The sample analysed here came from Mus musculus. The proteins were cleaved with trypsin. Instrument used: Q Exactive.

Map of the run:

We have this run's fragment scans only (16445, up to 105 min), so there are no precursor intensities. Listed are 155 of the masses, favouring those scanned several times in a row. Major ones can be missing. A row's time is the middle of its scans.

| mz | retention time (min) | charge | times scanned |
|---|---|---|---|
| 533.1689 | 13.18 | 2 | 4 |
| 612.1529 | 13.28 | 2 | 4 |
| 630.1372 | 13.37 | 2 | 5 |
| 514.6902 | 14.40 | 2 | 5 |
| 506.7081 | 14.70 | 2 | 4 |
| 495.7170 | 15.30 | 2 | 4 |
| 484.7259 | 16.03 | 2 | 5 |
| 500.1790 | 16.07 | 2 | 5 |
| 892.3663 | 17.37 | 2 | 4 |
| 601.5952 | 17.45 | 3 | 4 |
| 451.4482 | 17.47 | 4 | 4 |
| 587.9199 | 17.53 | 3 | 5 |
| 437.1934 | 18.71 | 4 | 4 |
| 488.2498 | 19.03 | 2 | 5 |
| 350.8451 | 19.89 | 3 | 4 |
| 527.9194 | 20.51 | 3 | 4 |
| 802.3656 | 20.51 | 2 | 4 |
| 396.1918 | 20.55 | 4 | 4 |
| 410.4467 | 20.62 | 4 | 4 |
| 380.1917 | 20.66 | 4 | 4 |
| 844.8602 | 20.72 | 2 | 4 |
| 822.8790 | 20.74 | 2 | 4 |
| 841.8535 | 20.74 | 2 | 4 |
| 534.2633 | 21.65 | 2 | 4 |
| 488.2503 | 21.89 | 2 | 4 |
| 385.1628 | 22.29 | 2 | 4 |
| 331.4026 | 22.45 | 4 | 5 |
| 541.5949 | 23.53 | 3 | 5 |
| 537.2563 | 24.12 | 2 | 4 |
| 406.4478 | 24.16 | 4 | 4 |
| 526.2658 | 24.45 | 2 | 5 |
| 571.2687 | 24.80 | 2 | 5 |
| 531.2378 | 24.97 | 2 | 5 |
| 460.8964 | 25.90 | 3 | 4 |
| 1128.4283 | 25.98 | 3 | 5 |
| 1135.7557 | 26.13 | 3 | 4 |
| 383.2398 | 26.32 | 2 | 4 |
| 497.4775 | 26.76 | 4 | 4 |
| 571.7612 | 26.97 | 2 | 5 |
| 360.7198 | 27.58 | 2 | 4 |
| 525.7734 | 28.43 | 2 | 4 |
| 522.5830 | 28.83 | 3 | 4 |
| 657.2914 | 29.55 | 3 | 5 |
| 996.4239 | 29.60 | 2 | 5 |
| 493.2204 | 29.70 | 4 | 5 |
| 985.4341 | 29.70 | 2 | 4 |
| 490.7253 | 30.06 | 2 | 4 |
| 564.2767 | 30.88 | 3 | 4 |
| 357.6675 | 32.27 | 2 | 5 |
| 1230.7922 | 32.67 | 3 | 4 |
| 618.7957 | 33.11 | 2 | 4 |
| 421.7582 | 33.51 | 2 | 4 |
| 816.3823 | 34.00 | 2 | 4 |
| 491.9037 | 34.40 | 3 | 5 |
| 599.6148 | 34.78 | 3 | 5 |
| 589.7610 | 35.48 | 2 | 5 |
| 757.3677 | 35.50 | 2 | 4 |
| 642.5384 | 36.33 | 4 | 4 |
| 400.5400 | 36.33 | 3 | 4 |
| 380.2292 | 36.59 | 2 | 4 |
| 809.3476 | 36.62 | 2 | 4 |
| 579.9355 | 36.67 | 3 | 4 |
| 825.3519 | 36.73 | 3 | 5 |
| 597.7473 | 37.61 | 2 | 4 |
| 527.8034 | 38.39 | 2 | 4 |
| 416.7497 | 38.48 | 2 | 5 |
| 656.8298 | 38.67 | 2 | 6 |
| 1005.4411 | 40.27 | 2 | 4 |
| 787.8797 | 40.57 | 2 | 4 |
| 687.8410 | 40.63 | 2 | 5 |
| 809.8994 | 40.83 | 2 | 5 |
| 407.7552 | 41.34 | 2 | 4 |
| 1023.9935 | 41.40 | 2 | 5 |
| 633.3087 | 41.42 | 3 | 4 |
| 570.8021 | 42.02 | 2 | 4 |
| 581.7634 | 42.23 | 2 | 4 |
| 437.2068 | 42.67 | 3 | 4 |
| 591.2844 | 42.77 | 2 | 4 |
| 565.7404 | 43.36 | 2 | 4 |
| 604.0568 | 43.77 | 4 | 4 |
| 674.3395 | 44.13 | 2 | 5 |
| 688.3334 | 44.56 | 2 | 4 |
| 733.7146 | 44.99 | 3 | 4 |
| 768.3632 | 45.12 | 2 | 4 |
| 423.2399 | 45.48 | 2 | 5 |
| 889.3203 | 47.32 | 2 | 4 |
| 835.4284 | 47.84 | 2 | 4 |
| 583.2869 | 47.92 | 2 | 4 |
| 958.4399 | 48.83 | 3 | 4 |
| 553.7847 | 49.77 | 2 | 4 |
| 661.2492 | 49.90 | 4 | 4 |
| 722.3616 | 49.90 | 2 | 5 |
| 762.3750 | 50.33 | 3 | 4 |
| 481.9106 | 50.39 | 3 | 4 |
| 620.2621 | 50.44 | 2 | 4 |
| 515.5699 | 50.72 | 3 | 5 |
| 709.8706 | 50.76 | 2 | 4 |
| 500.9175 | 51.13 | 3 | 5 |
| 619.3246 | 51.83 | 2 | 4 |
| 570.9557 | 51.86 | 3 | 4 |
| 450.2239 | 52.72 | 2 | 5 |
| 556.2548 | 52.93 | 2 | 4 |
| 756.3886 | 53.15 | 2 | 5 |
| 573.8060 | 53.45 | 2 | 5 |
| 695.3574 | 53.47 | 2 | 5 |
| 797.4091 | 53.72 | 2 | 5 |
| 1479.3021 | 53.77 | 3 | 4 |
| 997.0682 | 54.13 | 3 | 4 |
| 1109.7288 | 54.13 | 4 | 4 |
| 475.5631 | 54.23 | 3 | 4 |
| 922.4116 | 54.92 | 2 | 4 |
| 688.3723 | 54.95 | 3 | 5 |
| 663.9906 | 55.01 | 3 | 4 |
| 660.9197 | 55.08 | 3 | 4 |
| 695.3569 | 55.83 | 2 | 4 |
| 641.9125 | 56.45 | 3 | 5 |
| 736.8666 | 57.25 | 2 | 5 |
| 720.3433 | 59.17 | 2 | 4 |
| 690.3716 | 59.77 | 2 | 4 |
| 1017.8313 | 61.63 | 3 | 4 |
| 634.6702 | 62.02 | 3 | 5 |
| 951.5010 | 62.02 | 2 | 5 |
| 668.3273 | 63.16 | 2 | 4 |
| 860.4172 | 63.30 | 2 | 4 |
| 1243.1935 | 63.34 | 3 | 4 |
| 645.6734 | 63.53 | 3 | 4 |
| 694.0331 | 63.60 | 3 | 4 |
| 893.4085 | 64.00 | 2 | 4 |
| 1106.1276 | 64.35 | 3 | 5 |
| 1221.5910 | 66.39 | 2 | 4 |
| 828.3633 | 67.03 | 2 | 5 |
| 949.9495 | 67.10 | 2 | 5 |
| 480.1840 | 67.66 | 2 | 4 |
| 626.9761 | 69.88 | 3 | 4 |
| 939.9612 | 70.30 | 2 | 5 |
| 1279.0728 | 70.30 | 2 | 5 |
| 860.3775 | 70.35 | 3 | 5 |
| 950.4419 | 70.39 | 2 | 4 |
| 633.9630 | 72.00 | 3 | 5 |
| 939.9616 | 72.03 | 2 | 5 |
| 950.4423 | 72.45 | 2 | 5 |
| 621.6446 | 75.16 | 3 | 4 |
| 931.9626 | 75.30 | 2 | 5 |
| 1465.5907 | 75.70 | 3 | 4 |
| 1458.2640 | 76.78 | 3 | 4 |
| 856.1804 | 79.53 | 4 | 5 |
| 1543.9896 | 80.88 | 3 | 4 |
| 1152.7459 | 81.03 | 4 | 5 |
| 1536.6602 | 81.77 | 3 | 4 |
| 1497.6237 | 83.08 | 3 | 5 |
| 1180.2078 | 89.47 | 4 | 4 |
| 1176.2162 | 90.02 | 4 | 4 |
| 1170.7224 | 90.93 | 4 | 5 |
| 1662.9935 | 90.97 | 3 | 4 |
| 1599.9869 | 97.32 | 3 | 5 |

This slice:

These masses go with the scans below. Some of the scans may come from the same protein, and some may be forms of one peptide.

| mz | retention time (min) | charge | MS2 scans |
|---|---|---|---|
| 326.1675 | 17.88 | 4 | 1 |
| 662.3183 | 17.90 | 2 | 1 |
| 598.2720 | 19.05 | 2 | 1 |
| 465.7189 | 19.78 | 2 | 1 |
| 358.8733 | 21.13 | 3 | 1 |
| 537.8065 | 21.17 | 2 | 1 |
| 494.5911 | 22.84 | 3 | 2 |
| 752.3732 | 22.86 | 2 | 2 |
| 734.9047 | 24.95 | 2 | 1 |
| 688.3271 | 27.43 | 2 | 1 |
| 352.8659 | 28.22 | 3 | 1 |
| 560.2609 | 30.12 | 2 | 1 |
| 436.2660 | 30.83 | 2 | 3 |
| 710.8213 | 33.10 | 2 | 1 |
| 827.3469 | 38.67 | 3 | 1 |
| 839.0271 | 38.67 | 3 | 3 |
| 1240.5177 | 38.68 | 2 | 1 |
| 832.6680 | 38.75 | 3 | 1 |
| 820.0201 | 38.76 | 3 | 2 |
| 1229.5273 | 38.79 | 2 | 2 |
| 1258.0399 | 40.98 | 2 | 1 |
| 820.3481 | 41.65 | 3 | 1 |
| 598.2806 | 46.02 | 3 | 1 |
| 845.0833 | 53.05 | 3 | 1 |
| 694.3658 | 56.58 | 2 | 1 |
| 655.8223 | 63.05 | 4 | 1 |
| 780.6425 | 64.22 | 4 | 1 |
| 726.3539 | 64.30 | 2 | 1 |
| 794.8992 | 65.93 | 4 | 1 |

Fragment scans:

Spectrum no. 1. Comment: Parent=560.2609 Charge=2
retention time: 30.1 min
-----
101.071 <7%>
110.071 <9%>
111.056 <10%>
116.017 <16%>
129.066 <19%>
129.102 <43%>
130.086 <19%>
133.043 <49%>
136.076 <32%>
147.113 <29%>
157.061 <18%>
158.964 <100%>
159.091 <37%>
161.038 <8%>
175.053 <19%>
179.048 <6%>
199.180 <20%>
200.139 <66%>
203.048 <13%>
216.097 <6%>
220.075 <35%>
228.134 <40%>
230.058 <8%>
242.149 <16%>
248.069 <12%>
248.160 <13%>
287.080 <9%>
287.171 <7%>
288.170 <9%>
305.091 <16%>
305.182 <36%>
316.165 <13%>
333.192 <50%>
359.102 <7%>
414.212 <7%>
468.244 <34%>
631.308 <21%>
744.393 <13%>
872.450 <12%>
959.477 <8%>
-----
Assignments: 147.113 = y1, 248.160 = y2, 305.182 = y3, 468.244 = y4, 631.308 = y5, 744.393 = y6, 872.450 = y8, 959.477 = y9, 248.069 = b2, 305.091 = b3, 129.102 = y1-H2O, 130.086 = y1-NH3, 287.171 = y3-H2O, 230.058 = b2-H2O, 287.080 = b3-H2O, 133.043 = a1, 220.075 = a2, 216.097 = int SGA, 242.149 = int GAL, 136.076 = imm Y
Matches:
* C[+57.0215]SGALYYGTK [high]
Source protein: Inter-alpha-trypsin inhibitor heavy chain H2 (Itih2, Q61703)

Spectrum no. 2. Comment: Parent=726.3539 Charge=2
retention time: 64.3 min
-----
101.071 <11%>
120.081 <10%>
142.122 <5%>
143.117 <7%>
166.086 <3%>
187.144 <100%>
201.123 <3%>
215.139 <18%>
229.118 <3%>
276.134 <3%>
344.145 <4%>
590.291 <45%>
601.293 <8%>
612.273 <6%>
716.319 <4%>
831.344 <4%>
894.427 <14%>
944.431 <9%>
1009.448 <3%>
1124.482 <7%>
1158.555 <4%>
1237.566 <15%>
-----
Assignments: 166.086 = y1, 894.427 = y7, 1009.448 = y8, 1124.482 = y9, 1237.566 = y10, 215.139 = b2, 1158.555 = b10, 276.134 = y2-H2O, 187.144 = a2, 201.123 = int LD-CO, 229.118 = int LD, 344.145 = int LDD, 101.071 = imm Q, 120.081 = imm F
Matches:
* TILDDLRTDDQF [high]
Source protein: Inter-alpha-trypsin inhibitor heavy chain H2 (Itih2, Q61703)

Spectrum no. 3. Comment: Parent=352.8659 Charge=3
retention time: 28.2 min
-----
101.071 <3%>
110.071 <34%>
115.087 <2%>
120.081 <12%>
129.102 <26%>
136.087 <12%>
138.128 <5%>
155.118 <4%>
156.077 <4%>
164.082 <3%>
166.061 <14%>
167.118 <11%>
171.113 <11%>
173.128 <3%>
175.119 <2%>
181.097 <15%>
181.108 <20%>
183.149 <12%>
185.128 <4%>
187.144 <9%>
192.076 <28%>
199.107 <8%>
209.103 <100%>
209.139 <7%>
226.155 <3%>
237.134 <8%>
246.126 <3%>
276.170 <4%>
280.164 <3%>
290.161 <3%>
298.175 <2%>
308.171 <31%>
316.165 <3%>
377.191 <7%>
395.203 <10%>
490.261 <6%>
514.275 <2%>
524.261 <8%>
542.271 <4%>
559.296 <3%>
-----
Assignments: 209.103 = b2, 308.171 = b3, 395.203 = b4, 542.271 = b5, 171.113 = y2-H2O, 290.161 = b3-H2O, 377.191 = b4-H2O, 524.261 = b5-H2O, 181.108 = a2, 514.275 = a5, 181.097 = int PT-H2O, 199.107 = int PT, 209.139 = int HV-CO, 226.155 = int KP, 237.134 = int HV, 276.170 = int FK, 280.164 = int PTV-H2O, 298.175 = int PTV, 110.071 = imm H, 120.081 = imm F
Matches:
* AHVSFKPTVA [medium]
Source protein: Inter-alpha-trypsin inhibitor heavy chain H2 (Itih2, Q61703), if the peptide is right

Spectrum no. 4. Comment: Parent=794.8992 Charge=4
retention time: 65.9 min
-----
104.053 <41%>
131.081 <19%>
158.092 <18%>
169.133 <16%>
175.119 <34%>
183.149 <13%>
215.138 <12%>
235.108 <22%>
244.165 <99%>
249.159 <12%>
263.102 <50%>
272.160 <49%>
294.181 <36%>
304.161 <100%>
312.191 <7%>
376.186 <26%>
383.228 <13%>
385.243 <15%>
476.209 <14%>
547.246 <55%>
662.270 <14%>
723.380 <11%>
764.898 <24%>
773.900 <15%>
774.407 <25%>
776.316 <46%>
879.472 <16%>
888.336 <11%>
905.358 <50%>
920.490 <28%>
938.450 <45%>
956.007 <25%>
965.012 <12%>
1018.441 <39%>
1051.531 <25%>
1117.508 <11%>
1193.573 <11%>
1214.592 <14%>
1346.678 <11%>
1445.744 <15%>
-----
Assignments: 175.119 = y1, 304.161 = y2, 476.209 = y4, 547.246 = y5, 662.270 = y6, 776.316 = y7, 905.358 = y8, 1018.441 = y9, 1117.508 = y10, 272.160 = b2, 385.243 = b3, 1346.678 = b11, 1445.744 = b12, 723.380 = b12 2+, 773.900 = b13 2+, 965.012 = b17 2+, 158.092 = y1-NH3, 888.336 = y8-NH3, 1214.592 = y22-H2O 2+, 764.898 = b13-H2O 2+, 920.490 = b16-H2O 2+, 956.007 = b17-H2O 2+, 131.081 = a1, 244.165 = a2, 215.138 = int LT, 294.181 = int TPL-H2O, 312.191 = int TPL, 383.228 = int PLTA, 104.053 = imm M, 774.407 = b13 2+ isotope
Matches:
* [+57.0215]-TILQMSLDHHIVTPLTAMVIENDAGDER [medium]
Source protein: Inter-alpha-trypsin inhibitor heavy chain H2 (Itih2, Q61703), if the peptide is right

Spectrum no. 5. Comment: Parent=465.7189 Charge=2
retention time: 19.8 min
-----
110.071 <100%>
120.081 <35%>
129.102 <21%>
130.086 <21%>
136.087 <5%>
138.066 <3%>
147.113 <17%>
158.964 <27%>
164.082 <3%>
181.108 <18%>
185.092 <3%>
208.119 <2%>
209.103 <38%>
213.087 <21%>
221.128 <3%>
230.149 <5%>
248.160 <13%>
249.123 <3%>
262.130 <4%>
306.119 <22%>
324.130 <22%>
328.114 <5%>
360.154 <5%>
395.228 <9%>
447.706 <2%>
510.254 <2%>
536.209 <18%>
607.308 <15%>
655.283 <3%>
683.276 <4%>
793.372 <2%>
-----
Assignments: 147.113 = y1, 248.160 = y2, 395.228 = y3, 510.254 = y4, 607.308 = y5, 793.372 = y7, 209.103 = b2, 324.130 = b3, 536.209 = b5, 683.276 = b6, 129.102 = y1-H2O, 130.086 = y1-NH3, 230.149 = y2-H2O, 306.119 = b3-H2O, 181.108 = a2, 655.283 = a6, 185.092 = int DP-CO, 213.087 = int DP, 221.128 = int FT-CO, 249.123 = int FT, 328.114 = int DPD, 360.154 = int PDF, 110.071 = imm H, 120.081 = imm F
Matches:
* HADPDFTK [high]
Source protein: Inter-alpha-trypsin inhibitor heavy chain H2 (Itih2, Q61703)

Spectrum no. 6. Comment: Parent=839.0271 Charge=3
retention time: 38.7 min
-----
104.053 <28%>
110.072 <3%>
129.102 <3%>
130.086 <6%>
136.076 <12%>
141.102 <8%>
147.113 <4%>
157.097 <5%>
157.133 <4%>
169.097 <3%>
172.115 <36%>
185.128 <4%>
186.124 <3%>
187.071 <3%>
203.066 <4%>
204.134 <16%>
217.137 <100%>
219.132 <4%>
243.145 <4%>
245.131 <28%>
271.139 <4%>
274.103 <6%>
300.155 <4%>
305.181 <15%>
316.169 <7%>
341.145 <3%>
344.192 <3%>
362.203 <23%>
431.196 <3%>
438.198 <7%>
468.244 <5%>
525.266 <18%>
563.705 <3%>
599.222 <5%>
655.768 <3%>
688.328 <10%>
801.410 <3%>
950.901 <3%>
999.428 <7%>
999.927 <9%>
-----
Assignments: none
Matches: unassigned

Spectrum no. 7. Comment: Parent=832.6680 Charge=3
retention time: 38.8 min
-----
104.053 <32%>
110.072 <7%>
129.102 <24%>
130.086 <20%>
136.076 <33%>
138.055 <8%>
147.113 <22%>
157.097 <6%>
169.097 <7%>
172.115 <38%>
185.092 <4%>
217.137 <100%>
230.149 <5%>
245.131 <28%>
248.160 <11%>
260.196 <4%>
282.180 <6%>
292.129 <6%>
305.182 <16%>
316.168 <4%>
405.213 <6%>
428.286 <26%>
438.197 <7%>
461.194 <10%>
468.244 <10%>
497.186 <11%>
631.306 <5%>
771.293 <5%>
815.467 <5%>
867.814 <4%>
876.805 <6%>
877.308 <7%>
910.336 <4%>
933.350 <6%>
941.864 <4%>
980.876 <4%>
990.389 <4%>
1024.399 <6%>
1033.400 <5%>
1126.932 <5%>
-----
Assignments: 147.113 = y1, 248.160 = y2, 305.182 = y3, 468.244 = y4, 631.306 = y5, 1033.400 = y18 2+, 245.131 = b2, 316.168 = b3, 876.805 = b16 2+, 933.350 = b17 2+, 129.102 = y1-H2O, 130.086 = y1-NH3, 230.149 = y2-H2O, 980.876 = y17-H2O 2+, 1024.399 = y18-H2O 2+, 217.137 = a2, 157.097 = int SP-CO, 185.092 = int SP, 405.213 = int GALY, 104.053 = imm M, 110.072 = imm H, 136.076 = imm Y, 877.308 = b16 2+ isotope
Matches:
* MLADSPPQDHSC[+57.0215]C[+57.0215]SGALYYGTK plus a calcium ion in place of two protons (+37.947 Da), site not determined [low]
Source protein: Inter-alpha-trypsin inhibitor heavy chain H2 (Itih2, Q61703), if the peptide is right

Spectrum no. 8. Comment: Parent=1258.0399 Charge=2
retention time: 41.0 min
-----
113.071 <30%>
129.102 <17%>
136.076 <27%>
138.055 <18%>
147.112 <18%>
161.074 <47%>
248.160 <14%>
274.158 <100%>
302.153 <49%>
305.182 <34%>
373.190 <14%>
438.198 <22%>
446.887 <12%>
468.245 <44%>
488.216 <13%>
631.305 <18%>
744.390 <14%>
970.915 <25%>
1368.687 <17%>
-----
Assignments: 147.112 = y1, 248.160 = y2, 305.182 = y3, 468.245 = y4, 631.305 = y5, 744.390 = y6, 970.915 = y17 2+, 302.153 = b2, 373.190 = b3, 488.216 = b4, 129.102 = y1-H2O, 161.074 = a1, 274.158 = a2, 438.198 = int PPQD, 136.076 = imm Y
Matches:
* [+57.0215]-MLADSPPQDHSC[+57.0215]C[+57.0215]SGALYYGTK [very low]
Source protein: Inter-alpha-trypsin inhibitor heavy chain H2 (Itih2, Q61703), if the peptide is right

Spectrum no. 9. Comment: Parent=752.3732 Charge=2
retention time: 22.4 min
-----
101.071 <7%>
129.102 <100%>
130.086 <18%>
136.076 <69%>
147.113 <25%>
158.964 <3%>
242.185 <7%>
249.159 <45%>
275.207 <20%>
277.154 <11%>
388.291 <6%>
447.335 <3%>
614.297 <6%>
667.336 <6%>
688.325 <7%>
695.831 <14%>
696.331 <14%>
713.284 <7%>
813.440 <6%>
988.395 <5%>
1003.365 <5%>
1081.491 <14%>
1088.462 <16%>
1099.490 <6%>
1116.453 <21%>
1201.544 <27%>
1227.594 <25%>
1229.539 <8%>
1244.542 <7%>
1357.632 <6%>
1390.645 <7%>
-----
Assignments: 147.113 = y1, 275.207 = y2, 388.291 = y3, 1227.594 = y11, 614.297 = y11 2+, 1390.645 = y12, 695.831 = y12 2+, 277.154 = b2, 713.284 = b6, 988.395 = b9, 1116.453 = b10, 1229.539 = b11, 1357.632 = b12, 129.102 = y1-H2O, 130.086 = y1-NH3, 249.159 = a2, 1088.462 = a10, 1201.544 = a11, 242.185 = int LK, 101.071 = imm Q, 136.076 = imm Y, 696.331 = y12 2+ isotope
Matches:
* IYGNQDTSSQLKK and a sodium ion in place of a proton (+21.982 Da), position not fixed by the fragments [fairly high]
Source protein: Inter-alpha-trypsin inhibitor heavy chain H2 (Itih2, Q61703)

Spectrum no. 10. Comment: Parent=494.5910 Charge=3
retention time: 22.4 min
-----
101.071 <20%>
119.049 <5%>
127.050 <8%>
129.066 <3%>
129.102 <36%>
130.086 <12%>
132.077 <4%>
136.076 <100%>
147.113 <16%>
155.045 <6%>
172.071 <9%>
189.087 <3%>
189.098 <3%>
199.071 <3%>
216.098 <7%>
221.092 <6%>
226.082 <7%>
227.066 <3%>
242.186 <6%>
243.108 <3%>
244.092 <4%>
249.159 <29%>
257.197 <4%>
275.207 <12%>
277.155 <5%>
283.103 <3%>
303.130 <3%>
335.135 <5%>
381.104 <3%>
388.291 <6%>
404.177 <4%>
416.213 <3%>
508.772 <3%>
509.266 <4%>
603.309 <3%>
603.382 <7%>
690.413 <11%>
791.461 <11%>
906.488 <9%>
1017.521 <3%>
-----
Against scan 9, this peptide measures about 21.98 Da lighter. The peaks in common include that scan's b2, y1, y2 and y3. Shifted by that mass, divided by the ion's charge: that scan's y11 2+ to 603.309.
Assignments: 147.113 = y1, 275.207 = y2, 388.291 = y3, 603.382 = y5, 690.413 = y6, 791.461 = y7, 906.488 = y8, 603.309 = y11 2+, 277.155 = b2, 129.102 = y1-H2O, 130.086 = y1-NH3, 257.197 = y2-H2O, 1017.521 = y9-NH3, 508.772 = y9-H2O 2+, 509.266 = y9-NH3 2+, 249.159 = a2, 172.071 = int GN, 189.087 = int TS, 216.098 = int SQ, 221.092 = int YG, 242.186 = int LK, 243.108 = int NQ, 244.092 = int QD, 303.130 = int SSQ, 335.135 = int YGN, 404.177 = int TSSQ, 416.213 = int SSQL, 101.071 = imm Q, 136.076 = imm Y
Matches:
* IYGNQDTSSQLKK [high]
Source protein: Inter-alpha-trypsin inhibitor heavy chain H2 (Itih2, Q61703)

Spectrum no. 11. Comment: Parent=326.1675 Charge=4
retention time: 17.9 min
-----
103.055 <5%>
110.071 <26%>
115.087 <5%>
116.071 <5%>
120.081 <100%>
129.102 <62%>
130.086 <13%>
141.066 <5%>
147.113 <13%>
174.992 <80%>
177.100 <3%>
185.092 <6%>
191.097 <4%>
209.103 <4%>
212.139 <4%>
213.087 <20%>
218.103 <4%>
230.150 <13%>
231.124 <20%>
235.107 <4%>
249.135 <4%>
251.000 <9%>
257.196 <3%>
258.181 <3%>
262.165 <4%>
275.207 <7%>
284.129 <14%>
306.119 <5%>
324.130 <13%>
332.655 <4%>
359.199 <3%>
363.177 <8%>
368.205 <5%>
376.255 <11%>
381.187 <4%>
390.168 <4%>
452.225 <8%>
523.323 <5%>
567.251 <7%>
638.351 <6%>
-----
Assignments: 147.113 = y1, 275.207 = y2, 376.255 = y3, 523.323 = y4, 262.165 = y4 2+, 638.351 = y5, 368.205 = y6 2+, 231.124 = y8 4+, 381.187 = b3, 191.097 = b3 2+, 452.225 = b4, 567.251 = b5, 284.129 = b5 2+, 332.655 = b6 2+, 390.168 = b7 2+, 129.102 = y1-H2O, 130.086 = y1-NH3, 257.196 = y2-H2O, 258.181 = y2-NH3, 359.199 = y6-H2O 2+, 363.177 = b3-H2O, 218.103 = b4-NH3 2+, 185.092 = int DP-CO, 209.103 = int HA, 212.139 = int TK-H2O, 213.087 = int DP, 230.150 = int TK, 324.130 = int HAD, 110.071 = imm H, 120.081 = imm F
Matches:
* DKHADPDFTKK [high]
Source protein: Inter-alpha-trypsin inhibitor heavy chain H2 (Itih2, Q61703)

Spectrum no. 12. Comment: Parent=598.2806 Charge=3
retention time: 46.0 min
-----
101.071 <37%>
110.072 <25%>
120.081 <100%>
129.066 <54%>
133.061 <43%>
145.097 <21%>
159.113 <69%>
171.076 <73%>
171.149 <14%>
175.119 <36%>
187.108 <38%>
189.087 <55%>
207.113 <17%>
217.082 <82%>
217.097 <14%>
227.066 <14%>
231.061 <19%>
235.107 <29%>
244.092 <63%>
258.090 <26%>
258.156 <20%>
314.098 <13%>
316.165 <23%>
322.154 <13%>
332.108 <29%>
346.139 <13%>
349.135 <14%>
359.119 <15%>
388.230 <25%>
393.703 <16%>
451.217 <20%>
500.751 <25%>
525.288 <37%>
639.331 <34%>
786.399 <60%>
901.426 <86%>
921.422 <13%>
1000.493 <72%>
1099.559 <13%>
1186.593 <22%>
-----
Assignments: 175.119 = y1, 388.230 = y3, 525.288 = y4, 639.331 = y5, 786.399 = y6, 393.703 = y6 2+, 901.426 = y7, 451.217 = y7 2+, 1000.493 = y8, 500.751 = y8 2+, 1099.559 = y9, 1186.593 = y10, 217.082 = b2, 332.108 = b3, 314.098 = b3-H2O, 189.087 = a2, 159.113 = int SV-CO, 187.108 = int SV, 207.113 = int FS-CO, 217.097 = int FS-H2O, 231.061 = int DD, 235.107 = int FS, 244.092 = int DQ, 359.119 = int DDQ, 101.071 = imm Q, 110.072 = imm H, 120.081 = imm F
Matches:
* TDDQFSVVDFNHNVR [high]
Source protein: Inter-alpha-trypsin inhibitor heavy chain H2 (Itih2, Q61703)

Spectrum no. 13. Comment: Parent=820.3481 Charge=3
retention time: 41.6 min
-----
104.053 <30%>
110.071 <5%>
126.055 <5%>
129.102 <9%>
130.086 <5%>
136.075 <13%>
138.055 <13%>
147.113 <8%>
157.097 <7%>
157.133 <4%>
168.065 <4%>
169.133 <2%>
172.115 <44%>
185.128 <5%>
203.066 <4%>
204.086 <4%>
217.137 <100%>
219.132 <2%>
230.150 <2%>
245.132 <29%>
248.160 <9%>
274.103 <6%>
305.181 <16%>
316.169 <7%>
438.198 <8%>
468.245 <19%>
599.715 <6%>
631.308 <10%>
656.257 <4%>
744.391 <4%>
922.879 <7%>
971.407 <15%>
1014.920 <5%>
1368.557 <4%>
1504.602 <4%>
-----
Relative to scan 1, this peptide measures about 1339.52 Da heavier. Recurring here: scan 1's y1, y2, y3, y4, y5 and y6.
Assignments: 147.113 = y1, 248.160 = y2, 305.181 = y3, 468.245 = y4, 631.308 = y5, 744.391 = y6, 922.879 = y16 2+, 971.407 = y17 2+, 1014.920 = y18 2+, 245.132 = b2, 316.169 = b3, 129.102 = y1-H2O, 130.086 = y1-NH3, 230.150 = y2-H2O, 217.137 = a2, 157.133 = int LA-CO, 185.128 = int LA, 203.066 = int DS, 274.103 = int ADS, 104.053 = imm M, 110.071 = imm H, 136.075 = imm Y
Matches:
* MLADSPPQ[+0.9840]DHSC[+57.0215]C[+57.0215]SGALYYGTK [medium]
Source protein: Inter-alpha-trypsin inhibitor heavy chain H2 (Itih2, Q61703), if the peptide is right

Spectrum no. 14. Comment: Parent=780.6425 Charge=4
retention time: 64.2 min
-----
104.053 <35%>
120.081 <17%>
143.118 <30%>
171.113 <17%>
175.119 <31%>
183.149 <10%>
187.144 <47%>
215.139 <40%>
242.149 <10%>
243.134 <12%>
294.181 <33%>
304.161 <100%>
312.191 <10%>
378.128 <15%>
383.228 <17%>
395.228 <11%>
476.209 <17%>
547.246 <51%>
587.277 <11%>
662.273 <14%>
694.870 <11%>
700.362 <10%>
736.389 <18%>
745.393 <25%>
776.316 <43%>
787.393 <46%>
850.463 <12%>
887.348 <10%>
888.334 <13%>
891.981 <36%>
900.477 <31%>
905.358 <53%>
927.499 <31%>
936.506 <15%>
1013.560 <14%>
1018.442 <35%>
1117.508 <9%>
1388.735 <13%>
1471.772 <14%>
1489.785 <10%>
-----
Assignments: 175.119 = y1, 304.161 = y2, 476.209 = y4, 547.246 = y5, 662.273 = y6, 776.316 = y7, 905.358 = y8, 1018.442 = y9, 1117.508 = y10, 215.139 = b2, 1388.735 = b12, 694.870 = b12 2+, 1489.785 = b13, 745.393 = b13 2+, 850.463 = b15 2+, 936.506 = b17 2+, 887.348 = y8-H2O, 888.334 = y8-NH3, 1471.772 = b13-H2O, 736.389 = b13-H2O 2+, 891.981 = b16-H2O 2+, 927.499 = b17-H2O 2+, 187.144 = a2, 242.149 = int LQ, 243.134 = int IE, 294.181 = int TPL-H2O, 312.191 = int TPL, 383.228 = int PLTA, 104.053 = imm M
Matches:
* TILQMSLDHHIVTPLTAMVIENDAGDER [high]
Source protein: Inter-alpha-trypsin inhibitor heavy chain H2 (Itih2, Q61703)

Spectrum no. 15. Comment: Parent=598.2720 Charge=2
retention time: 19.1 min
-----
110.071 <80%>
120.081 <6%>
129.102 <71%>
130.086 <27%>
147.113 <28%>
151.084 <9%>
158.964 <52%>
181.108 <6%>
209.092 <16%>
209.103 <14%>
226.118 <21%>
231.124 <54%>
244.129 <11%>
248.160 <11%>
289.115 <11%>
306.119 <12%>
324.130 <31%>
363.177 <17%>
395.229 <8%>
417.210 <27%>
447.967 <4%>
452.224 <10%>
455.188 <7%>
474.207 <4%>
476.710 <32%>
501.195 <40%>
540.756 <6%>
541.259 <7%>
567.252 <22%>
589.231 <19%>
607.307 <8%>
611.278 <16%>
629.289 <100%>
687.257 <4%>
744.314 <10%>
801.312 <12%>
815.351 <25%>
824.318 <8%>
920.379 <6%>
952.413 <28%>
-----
Against scan 11, the neutral mass is about 106.11 Da lighter. The peaks in common include that scan's b4, b5 and y1.
Assignments: 147.113 = y1, 248.160 = y2, 395.229 = y3, 629.289 = y5, 744.314 = y6, 815.351 = y7, 952.413 = y8, 476.710 = y8 2+, 540.756 = y9 2+, 244.129 = b2, 452.224 = b4, 567.252 = b5, 801.312 = b7, 129.102 = y1-H2O, 130.086 = y1-NH3, 611.278 = y5-H2O, 226.118 = b2-H2O, 363.177 = b3-H2O, 181.108 = int HA-CO, 209.103 = int HA, 324.130 = int HAD, 110.071 = imm H, 120.081 = imm F, 541.259 = y9 2+ isotope
Matches:
* DKHADPDFTK, carrying a sodium ion in place of a proton (+21.982 Da) at an undetermined site [fairly high]
Source protein: Inter-alpha-trypsin inhibitor heavy chain H2 (Itih2, Q61703)

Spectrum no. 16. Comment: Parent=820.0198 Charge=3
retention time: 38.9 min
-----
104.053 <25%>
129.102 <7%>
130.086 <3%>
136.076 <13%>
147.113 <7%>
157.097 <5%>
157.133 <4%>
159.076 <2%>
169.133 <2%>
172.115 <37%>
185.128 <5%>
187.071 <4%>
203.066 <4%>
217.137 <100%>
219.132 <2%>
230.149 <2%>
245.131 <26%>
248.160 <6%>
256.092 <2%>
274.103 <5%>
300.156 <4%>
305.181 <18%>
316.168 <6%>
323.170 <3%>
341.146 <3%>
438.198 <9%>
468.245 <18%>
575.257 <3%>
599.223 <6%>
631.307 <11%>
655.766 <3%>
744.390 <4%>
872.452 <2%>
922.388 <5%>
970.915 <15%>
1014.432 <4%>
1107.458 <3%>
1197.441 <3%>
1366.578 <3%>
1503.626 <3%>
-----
Relative to scan 1, the neutral mass is about 1338.53 Da heavier. Recurring here: that scan's y1, y2, y3, y4, y5, y6 and y8.
Assignments: 147.113 = y1, 248.160 = y2, 305.181 = y3, 468.245 = y4, 631.307 = y5, 744.390 = y6, 872.452 = y8, 1366.578 = y12, 1503.626 = y13, 922.388 = y16 2+, 970.915 = y17 2+, 1014.432 = y18 2+, 1107.458 = y20 2+, 245.131 = b2, 316.168 = b3, 129.102 = y1-H2O, 130.086 = y1-NH3, 230.149 = y2-H2O, 217.137 = a2, 157.133 = int LA-CO, 159.076 = int GT, 185.128 = int LA, 187.071 = int AD, 203.066 = int DS, 256.092 = int ADS-H2O, 274.103 = int ADS, 300.156 = int LAD, 323.170 = int PPQ, 341.146 = int PQD, 438.198 = int PPQD, 575.257 = int PPQDH, 104.053 = imm M, 136.076 = imm Y
Matches:
* MLADSPPQDHSC[+57.0215]C[+57.0215]SGALYYGTK [high]
Source protein: Inter-alpha-trypsin inhibitor heavy chain H2 (Itih2, Q61703)

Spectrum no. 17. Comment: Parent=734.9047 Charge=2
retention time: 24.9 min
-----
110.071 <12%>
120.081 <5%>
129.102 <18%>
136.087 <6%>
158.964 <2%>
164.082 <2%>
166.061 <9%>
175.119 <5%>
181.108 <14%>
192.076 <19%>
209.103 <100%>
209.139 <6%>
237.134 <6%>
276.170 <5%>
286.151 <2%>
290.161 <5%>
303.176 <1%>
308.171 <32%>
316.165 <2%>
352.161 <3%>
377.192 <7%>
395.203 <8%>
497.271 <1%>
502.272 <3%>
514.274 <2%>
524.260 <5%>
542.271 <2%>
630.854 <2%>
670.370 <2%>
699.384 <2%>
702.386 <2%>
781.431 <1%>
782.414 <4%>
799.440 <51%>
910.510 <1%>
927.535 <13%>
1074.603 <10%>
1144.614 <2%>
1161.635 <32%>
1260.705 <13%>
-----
Assignments: 175.119 = y1, 303.176 = y2, 502.272 = y4, 702.386 = y6, 799.440 = y7, 927.535 = y8, 1074.603 = y9, 1161.635 = y10, 1260.705 = y11, 630.854 = y11 2+, 699.384 = y12 2+, 209.103 = b2, 308.171 = b3, 395.203 = b4, 542.271 = b5, 670.370 = b6, 286.151 = y2-NH3, 781.431 = y7-H2O, 782.414 = y7-NH3, 910.510 = y8-NH3, 1144.614 = y10-NH3, 290.161 = b3-H2O, 377.192 = b4-H2O, 524.260 = b5-H2O, 181.108 = a2, 514.274 = a5, 209.139 = int HV-CO, 237.134 = int HV, 276.170 = int FK, 497.271 = int PTVAQ, 110.071 = imm H, 120.081 = imm F
Matches:
* AHVSFKPTVAQQR [high]
Source protein: Inter-alpha-trypsin inhibitor heavy chain H2 (Itih2, Q61703)

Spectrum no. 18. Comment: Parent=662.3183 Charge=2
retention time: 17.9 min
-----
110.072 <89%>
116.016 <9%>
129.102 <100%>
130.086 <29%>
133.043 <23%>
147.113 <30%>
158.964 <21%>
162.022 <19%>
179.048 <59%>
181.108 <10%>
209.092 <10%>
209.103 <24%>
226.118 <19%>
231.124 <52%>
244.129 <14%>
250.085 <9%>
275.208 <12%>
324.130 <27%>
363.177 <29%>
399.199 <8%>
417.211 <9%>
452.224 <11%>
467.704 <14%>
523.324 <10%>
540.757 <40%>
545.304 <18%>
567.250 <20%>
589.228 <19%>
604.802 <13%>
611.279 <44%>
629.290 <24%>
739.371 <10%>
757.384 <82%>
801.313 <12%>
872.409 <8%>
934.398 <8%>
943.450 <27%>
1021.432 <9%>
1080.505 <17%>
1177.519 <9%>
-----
Compared with scan 11, this peptide measures about 21.98 Da heavier. Shared peaks include that scan's b4, b5, y1, y2 and y4.
Assignments: 147.113 = y1, 275.208 = y2, 523.324 = y4, 757.384 = y6, 872.409 = y7, 943.450 = y8, 1080.505 = y9, 540.757 = y9 2+, 604.802 = y10 2+, 244.129 = b2, 452.224 = b4, 567.250 = b5, 801.313 = b7, 1177.519 = b10, 129.102 = y1-H2O, 130.086 = y1-NH3, 739.371 = y6-H2O, 226.118 = b2-H2O, 363.177 = b3-H2O, 181.108 = int HA-CO, 209.103 = int HA, 324.130 = int HAD, 611.279 = int PD[+21.9819]FTK, 110.072 = imm H
Matches:
* DKHADPDFTKK with a sodium ion in place of a proton (+21.982 Da); the site is not settled [fairly high]
Source protein: Inter-alpha-trypsin inhibitor heavy chain H2 (Itih2, Q61703)

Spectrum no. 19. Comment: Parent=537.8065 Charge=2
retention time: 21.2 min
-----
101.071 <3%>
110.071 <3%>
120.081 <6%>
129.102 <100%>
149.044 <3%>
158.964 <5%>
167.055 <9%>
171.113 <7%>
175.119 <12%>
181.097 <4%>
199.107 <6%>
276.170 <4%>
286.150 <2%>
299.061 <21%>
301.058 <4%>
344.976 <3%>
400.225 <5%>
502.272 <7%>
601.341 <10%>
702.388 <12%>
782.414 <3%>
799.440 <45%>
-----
Compared with scan 17, this peptide measures about 394.20 Da lighter. Recurring here: scan 17's y1, y4, y6 and y7. Shifted by that mass: scan 17's b6 to 276.170 (b2 here).
Assignments: 175.119 = y1, 502.272 = y4, 601.341 = y5, 702.388 = y6, 799.440 = y7, 400.225 = y7 2+, 276.170 = b2, 286.150 = y2-NH3, 782.414 = y7-NH3, 101.071 = imm Q, 120.081 = imm F
Matches:
* FKPTVAQQR [high]
Source protein: Inter-alpha-trypsin inhibitor heavy chain H2 (Itih2, Q61703)

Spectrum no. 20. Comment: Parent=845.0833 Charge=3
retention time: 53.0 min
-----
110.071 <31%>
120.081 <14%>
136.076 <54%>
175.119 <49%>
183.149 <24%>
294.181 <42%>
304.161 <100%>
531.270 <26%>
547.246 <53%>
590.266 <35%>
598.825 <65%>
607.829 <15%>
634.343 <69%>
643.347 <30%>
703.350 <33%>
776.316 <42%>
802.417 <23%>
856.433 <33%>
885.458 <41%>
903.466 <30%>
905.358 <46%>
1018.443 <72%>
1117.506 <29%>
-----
Relative to scan 14, this peptide measures about 586.31 Da lighter. The peaks in common include scan 14's y1, y2, y5, y7, y8, y9 and y10. Moved by the same mass, divided by the ion's charge: that scan's b12 to 802.417 (b7 here), b13 to 903.466 (b8 here), b17 2+ to 643.347 (b12 2+ here).
Assignments: 175.119 = y1, 304.161 = y2, 547.246 = y5, 776.316 = y7, 905.358 = y8, 1018.443 = y9, 1117.506 = y10, 590.266 = b5, 703.350 = b6, 802.417 = b7, 903.466 = b8, 607.829 = b11 2+, 643.347 = b12 2+, 885.458 = b8-H2O, 598.825 = b11-H2O 2+, 634.343 = b12-H2O 2+, 110.071 = imm H
Matches:
* SLDHHIVTPLTAMVIENDAGDER [high]
Source protein: Inter-alpha-trypsin inhibitor heavy chain H2 (Itih2, Q61703)

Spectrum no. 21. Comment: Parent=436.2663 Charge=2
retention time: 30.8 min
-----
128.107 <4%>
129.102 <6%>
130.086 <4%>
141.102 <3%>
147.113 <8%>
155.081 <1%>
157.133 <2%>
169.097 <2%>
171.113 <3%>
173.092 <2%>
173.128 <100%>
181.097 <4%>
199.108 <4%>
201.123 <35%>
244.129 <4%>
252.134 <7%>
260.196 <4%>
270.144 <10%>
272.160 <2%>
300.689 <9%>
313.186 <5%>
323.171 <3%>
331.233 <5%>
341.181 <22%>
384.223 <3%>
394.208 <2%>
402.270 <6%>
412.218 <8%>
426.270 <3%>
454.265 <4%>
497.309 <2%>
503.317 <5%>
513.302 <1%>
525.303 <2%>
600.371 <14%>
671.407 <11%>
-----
Assignments: 147.113 = y1, 260.196 = y2, 331.233 = y3, 402.270 = y4, 503.317 = y5, 600.371 = y6, 300.689 = y6 2+, 671.407 = y7, 201.123 = b2, 272.160 = b3, 129.102 = y1-H2O, 130.086 = y1-NH3, 173.128 = a2, 141.102 = int AP-CO, 155.081 = int TA-H2O, 169.097 = int AP, 171.113 = int PT-CO, 173.092 = int TA, 181.097 = int PT-H2O, 199.108 = int PT, 244.129 = int TAA, 252.134 = int APT-H2O, 270.144 = int APT, 341.181 = int APTA, 454.265 = int PTAAI
Matches:
* SLAPTAAIK [high]
Source protein: Inter-alpha-trypsin inhibitor heavy chain H2 (Itih2, Q61703)

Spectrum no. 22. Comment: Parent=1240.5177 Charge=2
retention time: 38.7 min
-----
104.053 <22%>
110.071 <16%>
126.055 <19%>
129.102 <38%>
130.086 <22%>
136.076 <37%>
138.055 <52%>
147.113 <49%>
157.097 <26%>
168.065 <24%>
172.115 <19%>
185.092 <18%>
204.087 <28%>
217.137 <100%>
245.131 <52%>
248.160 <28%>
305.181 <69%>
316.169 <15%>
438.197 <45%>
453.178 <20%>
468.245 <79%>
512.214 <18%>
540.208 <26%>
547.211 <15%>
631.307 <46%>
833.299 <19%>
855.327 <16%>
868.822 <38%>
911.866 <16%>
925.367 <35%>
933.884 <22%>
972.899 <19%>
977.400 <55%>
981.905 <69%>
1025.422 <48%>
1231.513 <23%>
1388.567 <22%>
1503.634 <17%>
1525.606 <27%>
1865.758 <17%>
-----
Compared with scan 16, the neutral mass is about 21.98 Da heavier. Shared peaks include that scan's b2, b3, y1, y2, y3, y4, y5 and y13. Shifted by that mass, divided by the ion's charge: scan 16's y17 2+ to 981.905, y18 2+ to 1025.422.
Assignments: 147.113 = y1, 248.160 = y2, 305.181 = y3, 468.245 = y4, 631.307 = y5, 1503.634 = y13, 1865.758 = y16, 981.905 = y17 2+, 1025.422 = y18 2+, 245.131 = b2, 316.169 = b3, 977.400 = b9, 833.299 = b15 2+, 868.822 = b16 2+, 925.367 = b17 2+, 129.102 = y1-H2O, 130.086 = y1-NH3, 972.899 = y17-H2O 2+, 217.137 = a2, 1231.513 = precursor-H2O 2+, 157.097 = int SP-CO, 185.092 = int SP, 104.053 = imm M, 110.071 = imm H, 136.076 = imm Y
Matches:
* MLADSPPQDHSC[+57.0215]C[+57.0215]SGALYYGTK plus a sodium ion in place of a proton (+21.982 Da), site not determined [fairly high]
Source protein: Inter-alpha-trypsin inhibitor heavy chain H2 (Itih2, Q61703)

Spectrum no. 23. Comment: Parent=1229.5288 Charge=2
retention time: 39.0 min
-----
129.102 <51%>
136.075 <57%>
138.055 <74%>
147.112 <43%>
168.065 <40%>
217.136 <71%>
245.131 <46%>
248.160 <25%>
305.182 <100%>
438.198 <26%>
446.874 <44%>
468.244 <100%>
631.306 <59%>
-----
Same neutral mass as scan 16, at another charge and at about the same time. Shared peaks include scan 16's b2, y1, y2, y3, y4 and y5.
Assignments: 147.112 = y1, 248.160 = y2, 305.182 = y3, 468.244 = y4, 631.306 = y5, 245.131 = b2, 129.102 = y1-H2O, 217.136 = a2, 438.198 = int PPQD, 136.075 = imm Y
Matches:
* MLADSPPQDHSC[+57.0215]C[+57.0215]SGALYYGTK [fairly high]
Source protein: Inter-alpha-trypsin inhibitor heavy chain H2 (Itih2, Q61703)

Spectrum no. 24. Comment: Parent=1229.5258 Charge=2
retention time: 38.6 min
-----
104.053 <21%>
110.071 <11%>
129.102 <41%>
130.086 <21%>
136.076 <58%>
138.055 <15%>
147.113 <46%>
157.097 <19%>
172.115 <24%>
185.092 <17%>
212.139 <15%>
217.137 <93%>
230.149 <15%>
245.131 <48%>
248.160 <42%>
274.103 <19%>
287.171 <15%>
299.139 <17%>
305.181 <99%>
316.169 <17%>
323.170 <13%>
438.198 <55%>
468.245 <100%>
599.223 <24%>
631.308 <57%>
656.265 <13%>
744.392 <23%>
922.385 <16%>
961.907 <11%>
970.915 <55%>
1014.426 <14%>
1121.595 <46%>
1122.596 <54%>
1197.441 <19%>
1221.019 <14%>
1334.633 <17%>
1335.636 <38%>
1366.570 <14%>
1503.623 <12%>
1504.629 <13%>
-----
Same neutral mass as scan 16, at another charge and at about the same time. Recurring here: that scan's y4, y5, y6, y12, y13, y16 2+, y17 2+ and y18 2+.
Assignments: 147.113 = y1, 248.160 = y2, 305.181 = y3, 468.245 = y4, 631.308 = y5, 744.392 = y6, 1366.570 = y12, 1503.623 = y13, 922.385 = y16 2+, 970.915 = y17 2+, 1014.426 = y18 2+, 245.131 = b2, 316.169 = b3, 129.102 = y1-H2O, 130.086 = y1-NH3, 230.149 = y2-H2O, 287.171 = y3-H2O, 961.907 = y17-H2O 2+, 217.137 = a2, 1221.019 = precursor-NH3 2+, 157.097 = int SP-CO, 185.092 = int SP, 274.103 = int ADS, 323.170 = int PPQ, 438.198 = int PPQD, 104.053 = imm M, 110.071 = imm H, 136.076 = imm Y, 1504.629 = y13 isotope
Matches:
* MLADSPPQDHSC[+57.0215]C[+57.0215]SGALYYGTK [high]
Source protein: Inter-alpha-trypsin inhibitor heavy chain H2 (Itih2, Q61703)

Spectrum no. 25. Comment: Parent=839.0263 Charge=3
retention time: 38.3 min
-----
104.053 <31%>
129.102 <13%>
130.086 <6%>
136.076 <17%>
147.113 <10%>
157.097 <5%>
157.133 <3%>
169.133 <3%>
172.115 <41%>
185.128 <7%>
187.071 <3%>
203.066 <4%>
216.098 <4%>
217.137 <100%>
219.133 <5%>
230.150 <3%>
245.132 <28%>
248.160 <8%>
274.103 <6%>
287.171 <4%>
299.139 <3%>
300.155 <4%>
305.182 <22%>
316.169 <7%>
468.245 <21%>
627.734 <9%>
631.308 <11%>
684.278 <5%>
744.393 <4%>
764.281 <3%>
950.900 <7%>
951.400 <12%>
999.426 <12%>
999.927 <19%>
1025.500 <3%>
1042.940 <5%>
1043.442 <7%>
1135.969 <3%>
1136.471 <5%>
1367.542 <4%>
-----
Relative to scan 23, the neutral mass is about 57.01 Da heavier. The peaks in common include that scan's b2, y1, y2, y3, y4 and y5.
Assignments: 147.113 = y1, 248.160 = y2, 305.182 = y3, 468.245 = y4, 631.308 = y5, 744.393 = y6, 950.900 = y16 2+, 999.426 = y17 2+, 1042.940 = y18 2+, 1135.969 = y20 2+, 245.132 = b2, 316.169 = b3, 129.102 = y1-H2O, 130.086 = y1-NH3, 230.150 = y2-H2O, 287.171 = y3-H2O, 217.137 = a2, 157.133 = int LA-CO, 185.128 = int LA, 187.071 = int AD, 203.066 = int DS, 216.098 = int SGA, 274.103 = int ADS, 300.155 = int LAD, 104.053 = imm M, 136.076 = imm Y, 951.400 = y16 2+ isotope, 999.927 = y17 2+ isotope, 1043.442 = y18 2+ isotope, 1136.471 = y20 2+ isotope
Matches:
* MLADSPPQDH[+57.0215]SC[+57.0215]C[+57.0215]SGALYYGTK [medium]
* MLADSPPQD[+57.0215]HSC[+57.0215]C[+57.0215]SGALYYGTK [very low]
Positional isomers that this scan does not fully resolve.
Source protein: Inter-alpha-trypsin inhibitor heavy chain H2 (Itih2, Q61703), if the peptide is right

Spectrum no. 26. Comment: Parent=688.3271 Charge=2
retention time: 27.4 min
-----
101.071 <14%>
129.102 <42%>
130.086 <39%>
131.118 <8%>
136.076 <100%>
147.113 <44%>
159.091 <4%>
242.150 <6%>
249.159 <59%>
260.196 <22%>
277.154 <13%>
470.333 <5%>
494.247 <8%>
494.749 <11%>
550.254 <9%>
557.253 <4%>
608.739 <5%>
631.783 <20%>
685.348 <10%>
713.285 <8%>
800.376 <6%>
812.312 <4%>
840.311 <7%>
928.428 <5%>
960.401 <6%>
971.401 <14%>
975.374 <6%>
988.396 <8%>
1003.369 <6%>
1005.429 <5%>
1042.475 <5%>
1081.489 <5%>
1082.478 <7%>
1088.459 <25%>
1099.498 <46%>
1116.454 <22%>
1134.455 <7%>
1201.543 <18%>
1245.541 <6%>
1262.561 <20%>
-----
Against scan 9, the neutral mass is about 128.09 Da lighter. The peaks in common include that scan's b2, b6, b9, b10 and y1. Moved by the same mass, divided by the ion's charge: that scan's y3 to 260.196 (y2 here), y11 to 1099.498 (y10 here), y11 2+ to 550.254 (y10 2+ here), y12 to 1262.561 (y11 here), y12 2+ to 631.783 (y11 2+ here).
Assignments: 147.113 = y1, 260.196 = y2, 800.376 = y7, 928.428 = y8, 1042.475 = y9, 1099.498 = y10, 550.254 = y10 2+, 1262.561 = y11, 631.783 = y11 2+, 277.154 = b2, 713.285 = b6, 988.396 = b9, 1116.454 = b10, 129.102 = y1-H2O, 130.086 = y1-NH3, 1081.489 = y10-H2O, 1082.478 = y10-NH3, 1245.541 = y11-NH3, 249.159 = a2, 960.401 = a9, 1088.459 = a10, 242.150 = int QL, 101.071 = imm Q, 136.076 = imm Y
Matches:
* IYGNQDTSSQLK plus a sodium ion in place of a proton (+21.982 Da), site not determined [fairly high]
Source protein: Inter-alpha-trypsin inhibitor heavy chain H2 (Itih2, Q61703)

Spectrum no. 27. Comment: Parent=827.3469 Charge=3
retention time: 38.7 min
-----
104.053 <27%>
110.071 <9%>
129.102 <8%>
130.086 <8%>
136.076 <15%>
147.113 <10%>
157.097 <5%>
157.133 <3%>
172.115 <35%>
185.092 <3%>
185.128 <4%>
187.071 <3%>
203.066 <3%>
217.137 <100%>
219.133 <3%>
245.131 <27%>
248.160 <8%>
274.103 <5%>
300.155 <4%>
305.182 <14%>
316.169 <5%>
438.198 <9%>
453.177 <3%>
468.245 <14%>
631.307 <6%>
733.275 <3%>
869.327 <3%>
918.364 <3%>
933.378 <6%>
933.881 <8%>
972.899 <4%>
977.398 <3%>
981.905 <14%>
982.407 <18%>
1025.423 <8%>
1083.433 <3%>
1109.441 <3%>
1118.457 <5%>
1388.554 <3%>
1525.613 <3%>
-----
Same neutral mass as scan 22, at another charge and at about the same time. Shared peaks include scan 22's b9, y1, y2, y3, y4, y5, y17 2+ and y18 2+.
Assignments: 147.113 = y1, 248.160 = y2, 305.182 = y3, 468.245 = y4, 631.307 = y5, 933.378 = y16 2+, 981.905 = y17 2+, 1025.423 = y18 2+, 1118.457 = y20 2+, 245.131 = b2, 316.169 = b3, 977.398 = b9, 129.102 = y1-H2O, 130.086 = y1-NH3, 972.899 = y17-H2O 2+, 1109.441 = y20-H2O 2+, 217.137 = a2, 157.097 = int SP-CO, 157.133 = int LA-CO, 185.092 = int SP, 185.128 = int LA, 187.071 = int AD, 203.066 = int DS, 274.103 = int ADS, 300.155 = int LAD, 104.053 = imm M, 110.071 = imm H, 136.076 = imm Y, 933.881 = y16 2+ isotope, 982.407 = y17 2+ isotope
Matches:
* MLADSPPQDHSC[+57.0215]C[+57.0215]SGALYYGTK with a sodium ion in place of a proton (+21.982 Da) (unlocalised) [fairly high]
Source protein: Inter-alpha-trypsin inhibitor heavy chain H2 (Itih2, Q61703)

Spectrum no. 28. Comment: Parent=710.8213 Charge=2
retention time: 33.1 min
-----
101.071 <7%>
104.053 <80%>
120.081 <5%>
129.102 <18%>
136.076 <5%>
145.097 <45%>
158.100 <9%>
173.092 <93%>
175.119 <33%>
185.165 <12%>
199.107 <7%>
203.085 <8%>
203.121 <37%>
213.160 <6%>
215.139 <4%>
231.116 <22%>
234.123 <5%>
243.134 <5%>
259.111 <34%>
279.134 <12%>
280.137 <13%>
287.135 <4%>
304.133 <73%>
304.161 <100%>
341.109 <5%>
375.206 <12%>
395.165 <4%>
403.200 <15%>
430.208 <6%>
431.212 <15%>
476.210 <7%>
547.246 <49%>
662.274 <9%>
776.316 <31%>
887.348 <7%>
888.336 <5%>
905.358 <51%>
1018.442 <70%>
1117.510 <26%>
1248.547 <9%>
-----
Relative to scan 20, this peptide measures about 1112.60 Da lighter. Shared peaks include that scan's y1, y2, y5, y7, y8, y9 and y10.
Assignments: 175.119 = y1, 304.161 = y2, 476.210 = y4, 547.246 = y5, 662.274 = y6, 776.316 = y7, 905.358 = y8, 1018.442 = y9, 1117.510 = y10, 1248.547 = y11, 173.092 = b2, 304.133 = b3, 403.200 = b4, 287.135 = y2-NH3, 887.348 = y8-H2O, 888.336 = y8-NH3, 145.097 = a2, 375.206 = a4, 185.165 = int VI-CO, 203.085 = int AM, 203.121 = int MV-CO, 213.160 = int VI, 215.139 = int IE-CO, 231.116 = int MV, 243.134 = int IE, 104.053 = imm M
Matches:
* TAMVIENDAGDER [high]
Source protein: Inter-alpha-trypsin inhibitor heavy chain H2 (Itih2, Q61703)

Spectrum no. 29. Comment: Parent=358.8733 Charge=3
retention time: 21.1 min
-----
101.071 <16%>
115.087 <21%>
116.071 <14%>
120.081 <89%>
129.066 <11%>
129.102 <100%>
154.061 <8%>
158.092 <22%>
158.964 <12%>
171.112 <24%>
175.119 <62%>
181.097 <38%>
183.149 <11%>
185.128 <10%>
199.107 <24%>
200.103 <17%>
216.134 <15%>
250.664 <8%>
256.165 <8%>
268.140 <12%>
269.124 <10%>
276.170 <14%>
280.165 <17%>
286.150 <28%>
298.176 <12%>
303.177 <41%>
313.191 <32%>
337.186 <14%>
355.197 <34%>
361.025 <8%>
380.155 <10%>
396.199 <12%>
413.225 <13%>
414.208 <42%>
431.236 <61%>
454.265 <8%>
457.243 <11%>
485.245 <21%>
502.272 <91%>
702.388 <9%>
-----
Same neutral mass as scan 19, in a different charge state and at about the same time. Shared peaks include scan 19's b2, y1, y4 and y6.
Assignments: 175.119 = y1, 303.177 = y2, 431.236 = y3, 502.272 = y4, 702.388 = y6, 276.170 = b2, 158.092 = y1-NH3, 286.150 = y2-NH3, 413.225 = y3-H2O, 414.208 = y3-NH3, 485.245 = y4-NH3, 457.243 = b4-NH3, 171.112 = int VA, 181.097 = int PT-H2O, 199.107 = int PT, 200.103 = int AQ, 280.165 = int PTV-H2O, 298.176 = int PTV, 101.071 = imm Q, 120.081 = imm F
Matches:
* FKPTVAQQR [high]
Source protein: Inter-alpha-trypsin inhibitor heavy chain H2 (Itih2, Q61703)

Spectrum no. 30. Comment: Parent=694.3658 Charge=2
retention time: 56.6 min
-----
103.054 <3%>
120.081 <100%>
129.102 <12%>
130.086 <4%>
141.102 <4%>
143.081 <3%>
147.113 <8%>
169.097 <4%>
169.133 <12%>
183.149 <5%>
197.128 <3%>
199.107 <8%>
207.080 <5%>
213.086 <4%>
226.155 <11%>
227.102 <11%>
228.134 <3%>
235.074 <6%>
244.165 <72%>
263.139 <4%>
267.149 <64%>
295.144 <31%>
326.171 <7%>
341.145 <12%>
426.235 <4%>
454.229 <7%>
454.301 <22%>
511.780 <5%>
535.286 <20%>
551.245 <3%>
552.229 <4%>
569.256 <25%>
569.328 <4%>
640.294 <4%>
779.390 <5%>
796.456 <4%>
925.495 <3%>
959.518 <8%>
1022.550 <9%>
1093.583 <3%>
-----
Assignments: 147.113 = y1, 244.165 = y2, 454.301 = y4, 569.328 = y5, 796.456 = y7, 925.495 = y8, 1022.550 = y9, 511.780 = y9 2+, 1093.583 = y10, 295.144 = b2, 129.102 = y1-H2O, 130.086 = y1-NH3, 226.155 = y2-H2O, 267.149 = a2, 141.102 = int AP-CO, 169.097 = int AP, 199.107 = int PE-CO, 213.086 = int DP, 227.102 = int PE, 228.134 = int NL, 326.171 = int LDP, 341.145 = int PEN, 454.229 = int PENL, 569.256 = int PENLD, 120.081 = imm F
Matches:
* FFAPENLDPIPK [high]
Source protein: Inter-alpha-trypsin inhibitor heavy chain H2 (Itih2, Q61703)

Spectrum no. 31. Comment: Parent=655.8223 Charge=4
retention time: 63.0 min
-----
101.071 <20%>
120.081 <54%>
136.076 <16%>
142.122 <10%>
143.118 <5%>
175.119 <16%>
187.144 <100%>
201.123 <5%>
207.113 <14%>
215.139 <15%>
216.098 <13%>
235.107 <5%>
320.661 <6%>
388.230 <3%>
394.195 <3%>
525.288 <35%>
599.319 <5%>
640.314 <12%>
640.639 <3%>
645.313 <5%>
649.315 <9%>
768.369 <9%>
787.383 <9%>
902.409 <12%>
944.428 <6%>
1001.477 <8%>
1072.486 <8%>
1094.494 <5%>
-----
Against scan 12, this peptide measures about 827.44 Da heavier. The peaks in common include scan 12's y1, y3 and y4.
Assignments: 175.119 = y1, 388.230 = y3, 525.288 = y4, 640.314 = y5, 320.661 = y5 2+, 787.383 = y6, 394.195 = y6 2+, 902.409 = y7, 1001.477 = y8, 215.139 = b2, 187.144 = a2, 207.113 = int FS-CO, 235.107 = int FS, 101.071 = imm Q, 120.081 = imm F
Matches:
* TILDDLRTDDQFSVVDFN[+0.9840]HNVR [fairly high]
Source protein: Inter-alpha-trypsin inhibitor heavy chain H2 (Itih2, Q61703)

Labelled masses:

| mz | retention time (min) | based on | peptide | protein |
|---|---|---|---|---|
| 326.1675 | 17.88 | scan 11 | DKHADPDFTKK | Itih2 |
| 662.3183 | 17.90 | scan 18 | DKHADPDFTKK and a sodium ion in place of a proton (+21.982 Da), position not fixed by the fragments | Itih2 |
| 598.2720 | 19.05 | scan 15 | DKHADPDFTK with a sodium ion in place of a proton (+21.982 Da); the site is not settled | Itih2 |
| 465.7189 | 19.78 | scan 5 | HADPDFTK | Itih2 |
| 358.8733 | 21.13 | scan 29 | FKPTVAQQR | Itih2 |
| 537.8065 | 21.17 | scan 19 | FKPTVAQQR | Itih2 |
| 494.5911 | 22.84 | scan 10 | IYGNQDTSSQLKK | Itih2 |
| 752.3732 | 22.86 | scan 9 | IYGNQDTSSQLKK, carrying a sodium ion in place of a proton (+21.982 Da) at an undetermined site | Itih2 |
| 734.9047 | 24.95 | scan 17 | AHVSFKPTVAQQR | Itih2 |
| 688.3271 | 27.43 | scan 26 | IYGNQDTSSQLK + a sodium ion in place of a proton (+21.982 Da) (site open) | Itih2 |
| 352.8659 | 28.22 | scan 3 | AHVSFKPTVA (uncertain) | Itih2, if the peptide is right |
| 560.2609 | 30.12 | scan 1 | C[+57.0215]SGALYYGTK | Itih2 |
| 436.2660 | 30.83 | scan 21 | SLAPTAAIK | Itih2 |
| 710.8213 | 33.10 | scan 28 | TAMVIENDAGDER | Itih2 |
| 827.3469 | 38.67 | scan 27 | MLADSPPQDHSC[+57.0215]C[+57.0215]SGALYYGTK with a sodium ion in place of a proton (+21.982 Da); the site is not settled | Itih2 |
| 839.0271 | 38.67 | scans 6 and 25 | MLADSPPQDH[+57.0215]SC[+57.0215]C[+57.0215]SGALYYGTK (uncertain) | Itih2, if the peptide is right |
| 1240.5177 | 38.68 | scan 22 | MLADSPPQDHSC[+57.0215]C[+57.0215]SGALYYGTK, carrying a sodium ion in place of a proton (+21.982 Da) at an undetermined site | Itih2 |
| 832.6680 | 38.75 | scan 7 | MLADSPPQDHSC[+57.0215]C[+57.0215]SGALYYGTK plus a calcium ion in place of two protons (+37.947 Da), site not determined (only a guess) | Itih2, if the peptide is right |
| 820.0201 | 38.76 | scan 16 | MLADSPPQDHSC[+57.0215]C[+57.0215]SGALYYGTK | Itih2 |
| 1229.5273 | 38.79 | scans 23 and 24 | MLADSPPQDHSC[+57.0215]C[+57.0215]SGALYYGTK | Itih2 |
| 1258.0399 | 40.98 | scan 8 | [+57.0215]-MLADSPPQDHSC[+57.0215]C[+57.0215]SGALYYGTK (only a guess) | Itih2, if the peptide is right |
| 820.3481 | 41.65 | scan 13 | MLADSPPQ[+0.9840]DHSC[+57.0215]C[+57.0215]SGALYYGTK (uncertain) | Itih2, if the peptide is right |
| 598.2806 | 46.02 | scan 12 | TDDQFSVVDFNHNVR | Itih2 |
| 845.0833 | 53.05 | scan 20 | SLDHHIVTPLTAMVIENDAGDER | Itih2 |
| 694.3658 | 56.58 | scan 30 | FFAPENLDPIPK | Itih2 |
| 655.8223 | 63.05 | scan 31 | TILDDLRTDDQFSVVDFN[+0.9840]HNVR | Itih2 |
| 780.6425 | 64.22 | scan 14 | TILQMSLDHHIVTPLTAMVIENDAGDER | Itih2 |
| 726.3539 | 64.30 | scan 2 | TILDDLRTDDQF | Itih2 |
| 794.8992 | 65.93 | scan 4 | [+57.0215]-TILQMSLDHHIVTPLTAMVIENDAGDER (uncertain) | Itih2, if the peptide is right |

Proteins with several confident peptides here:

- Scans 1, 2, 5, 9, 10, 11, 12, 14, 15, 16, 17, 18, 19, 20, 21, 22, 23, 24, 26, 27, 28, 29, 30 and 31: 17 peptides of Inter-alpha-trypsin inhibitor heavy chain H2 (Itih2, Q61703). These scans cover residues 247-259, 298-309, 335-356, 476-488, 572-582, 597-605 and 611-660 of its 946 residues. Scans 3, 4, 7, 8, 13 and 25 may belong here too.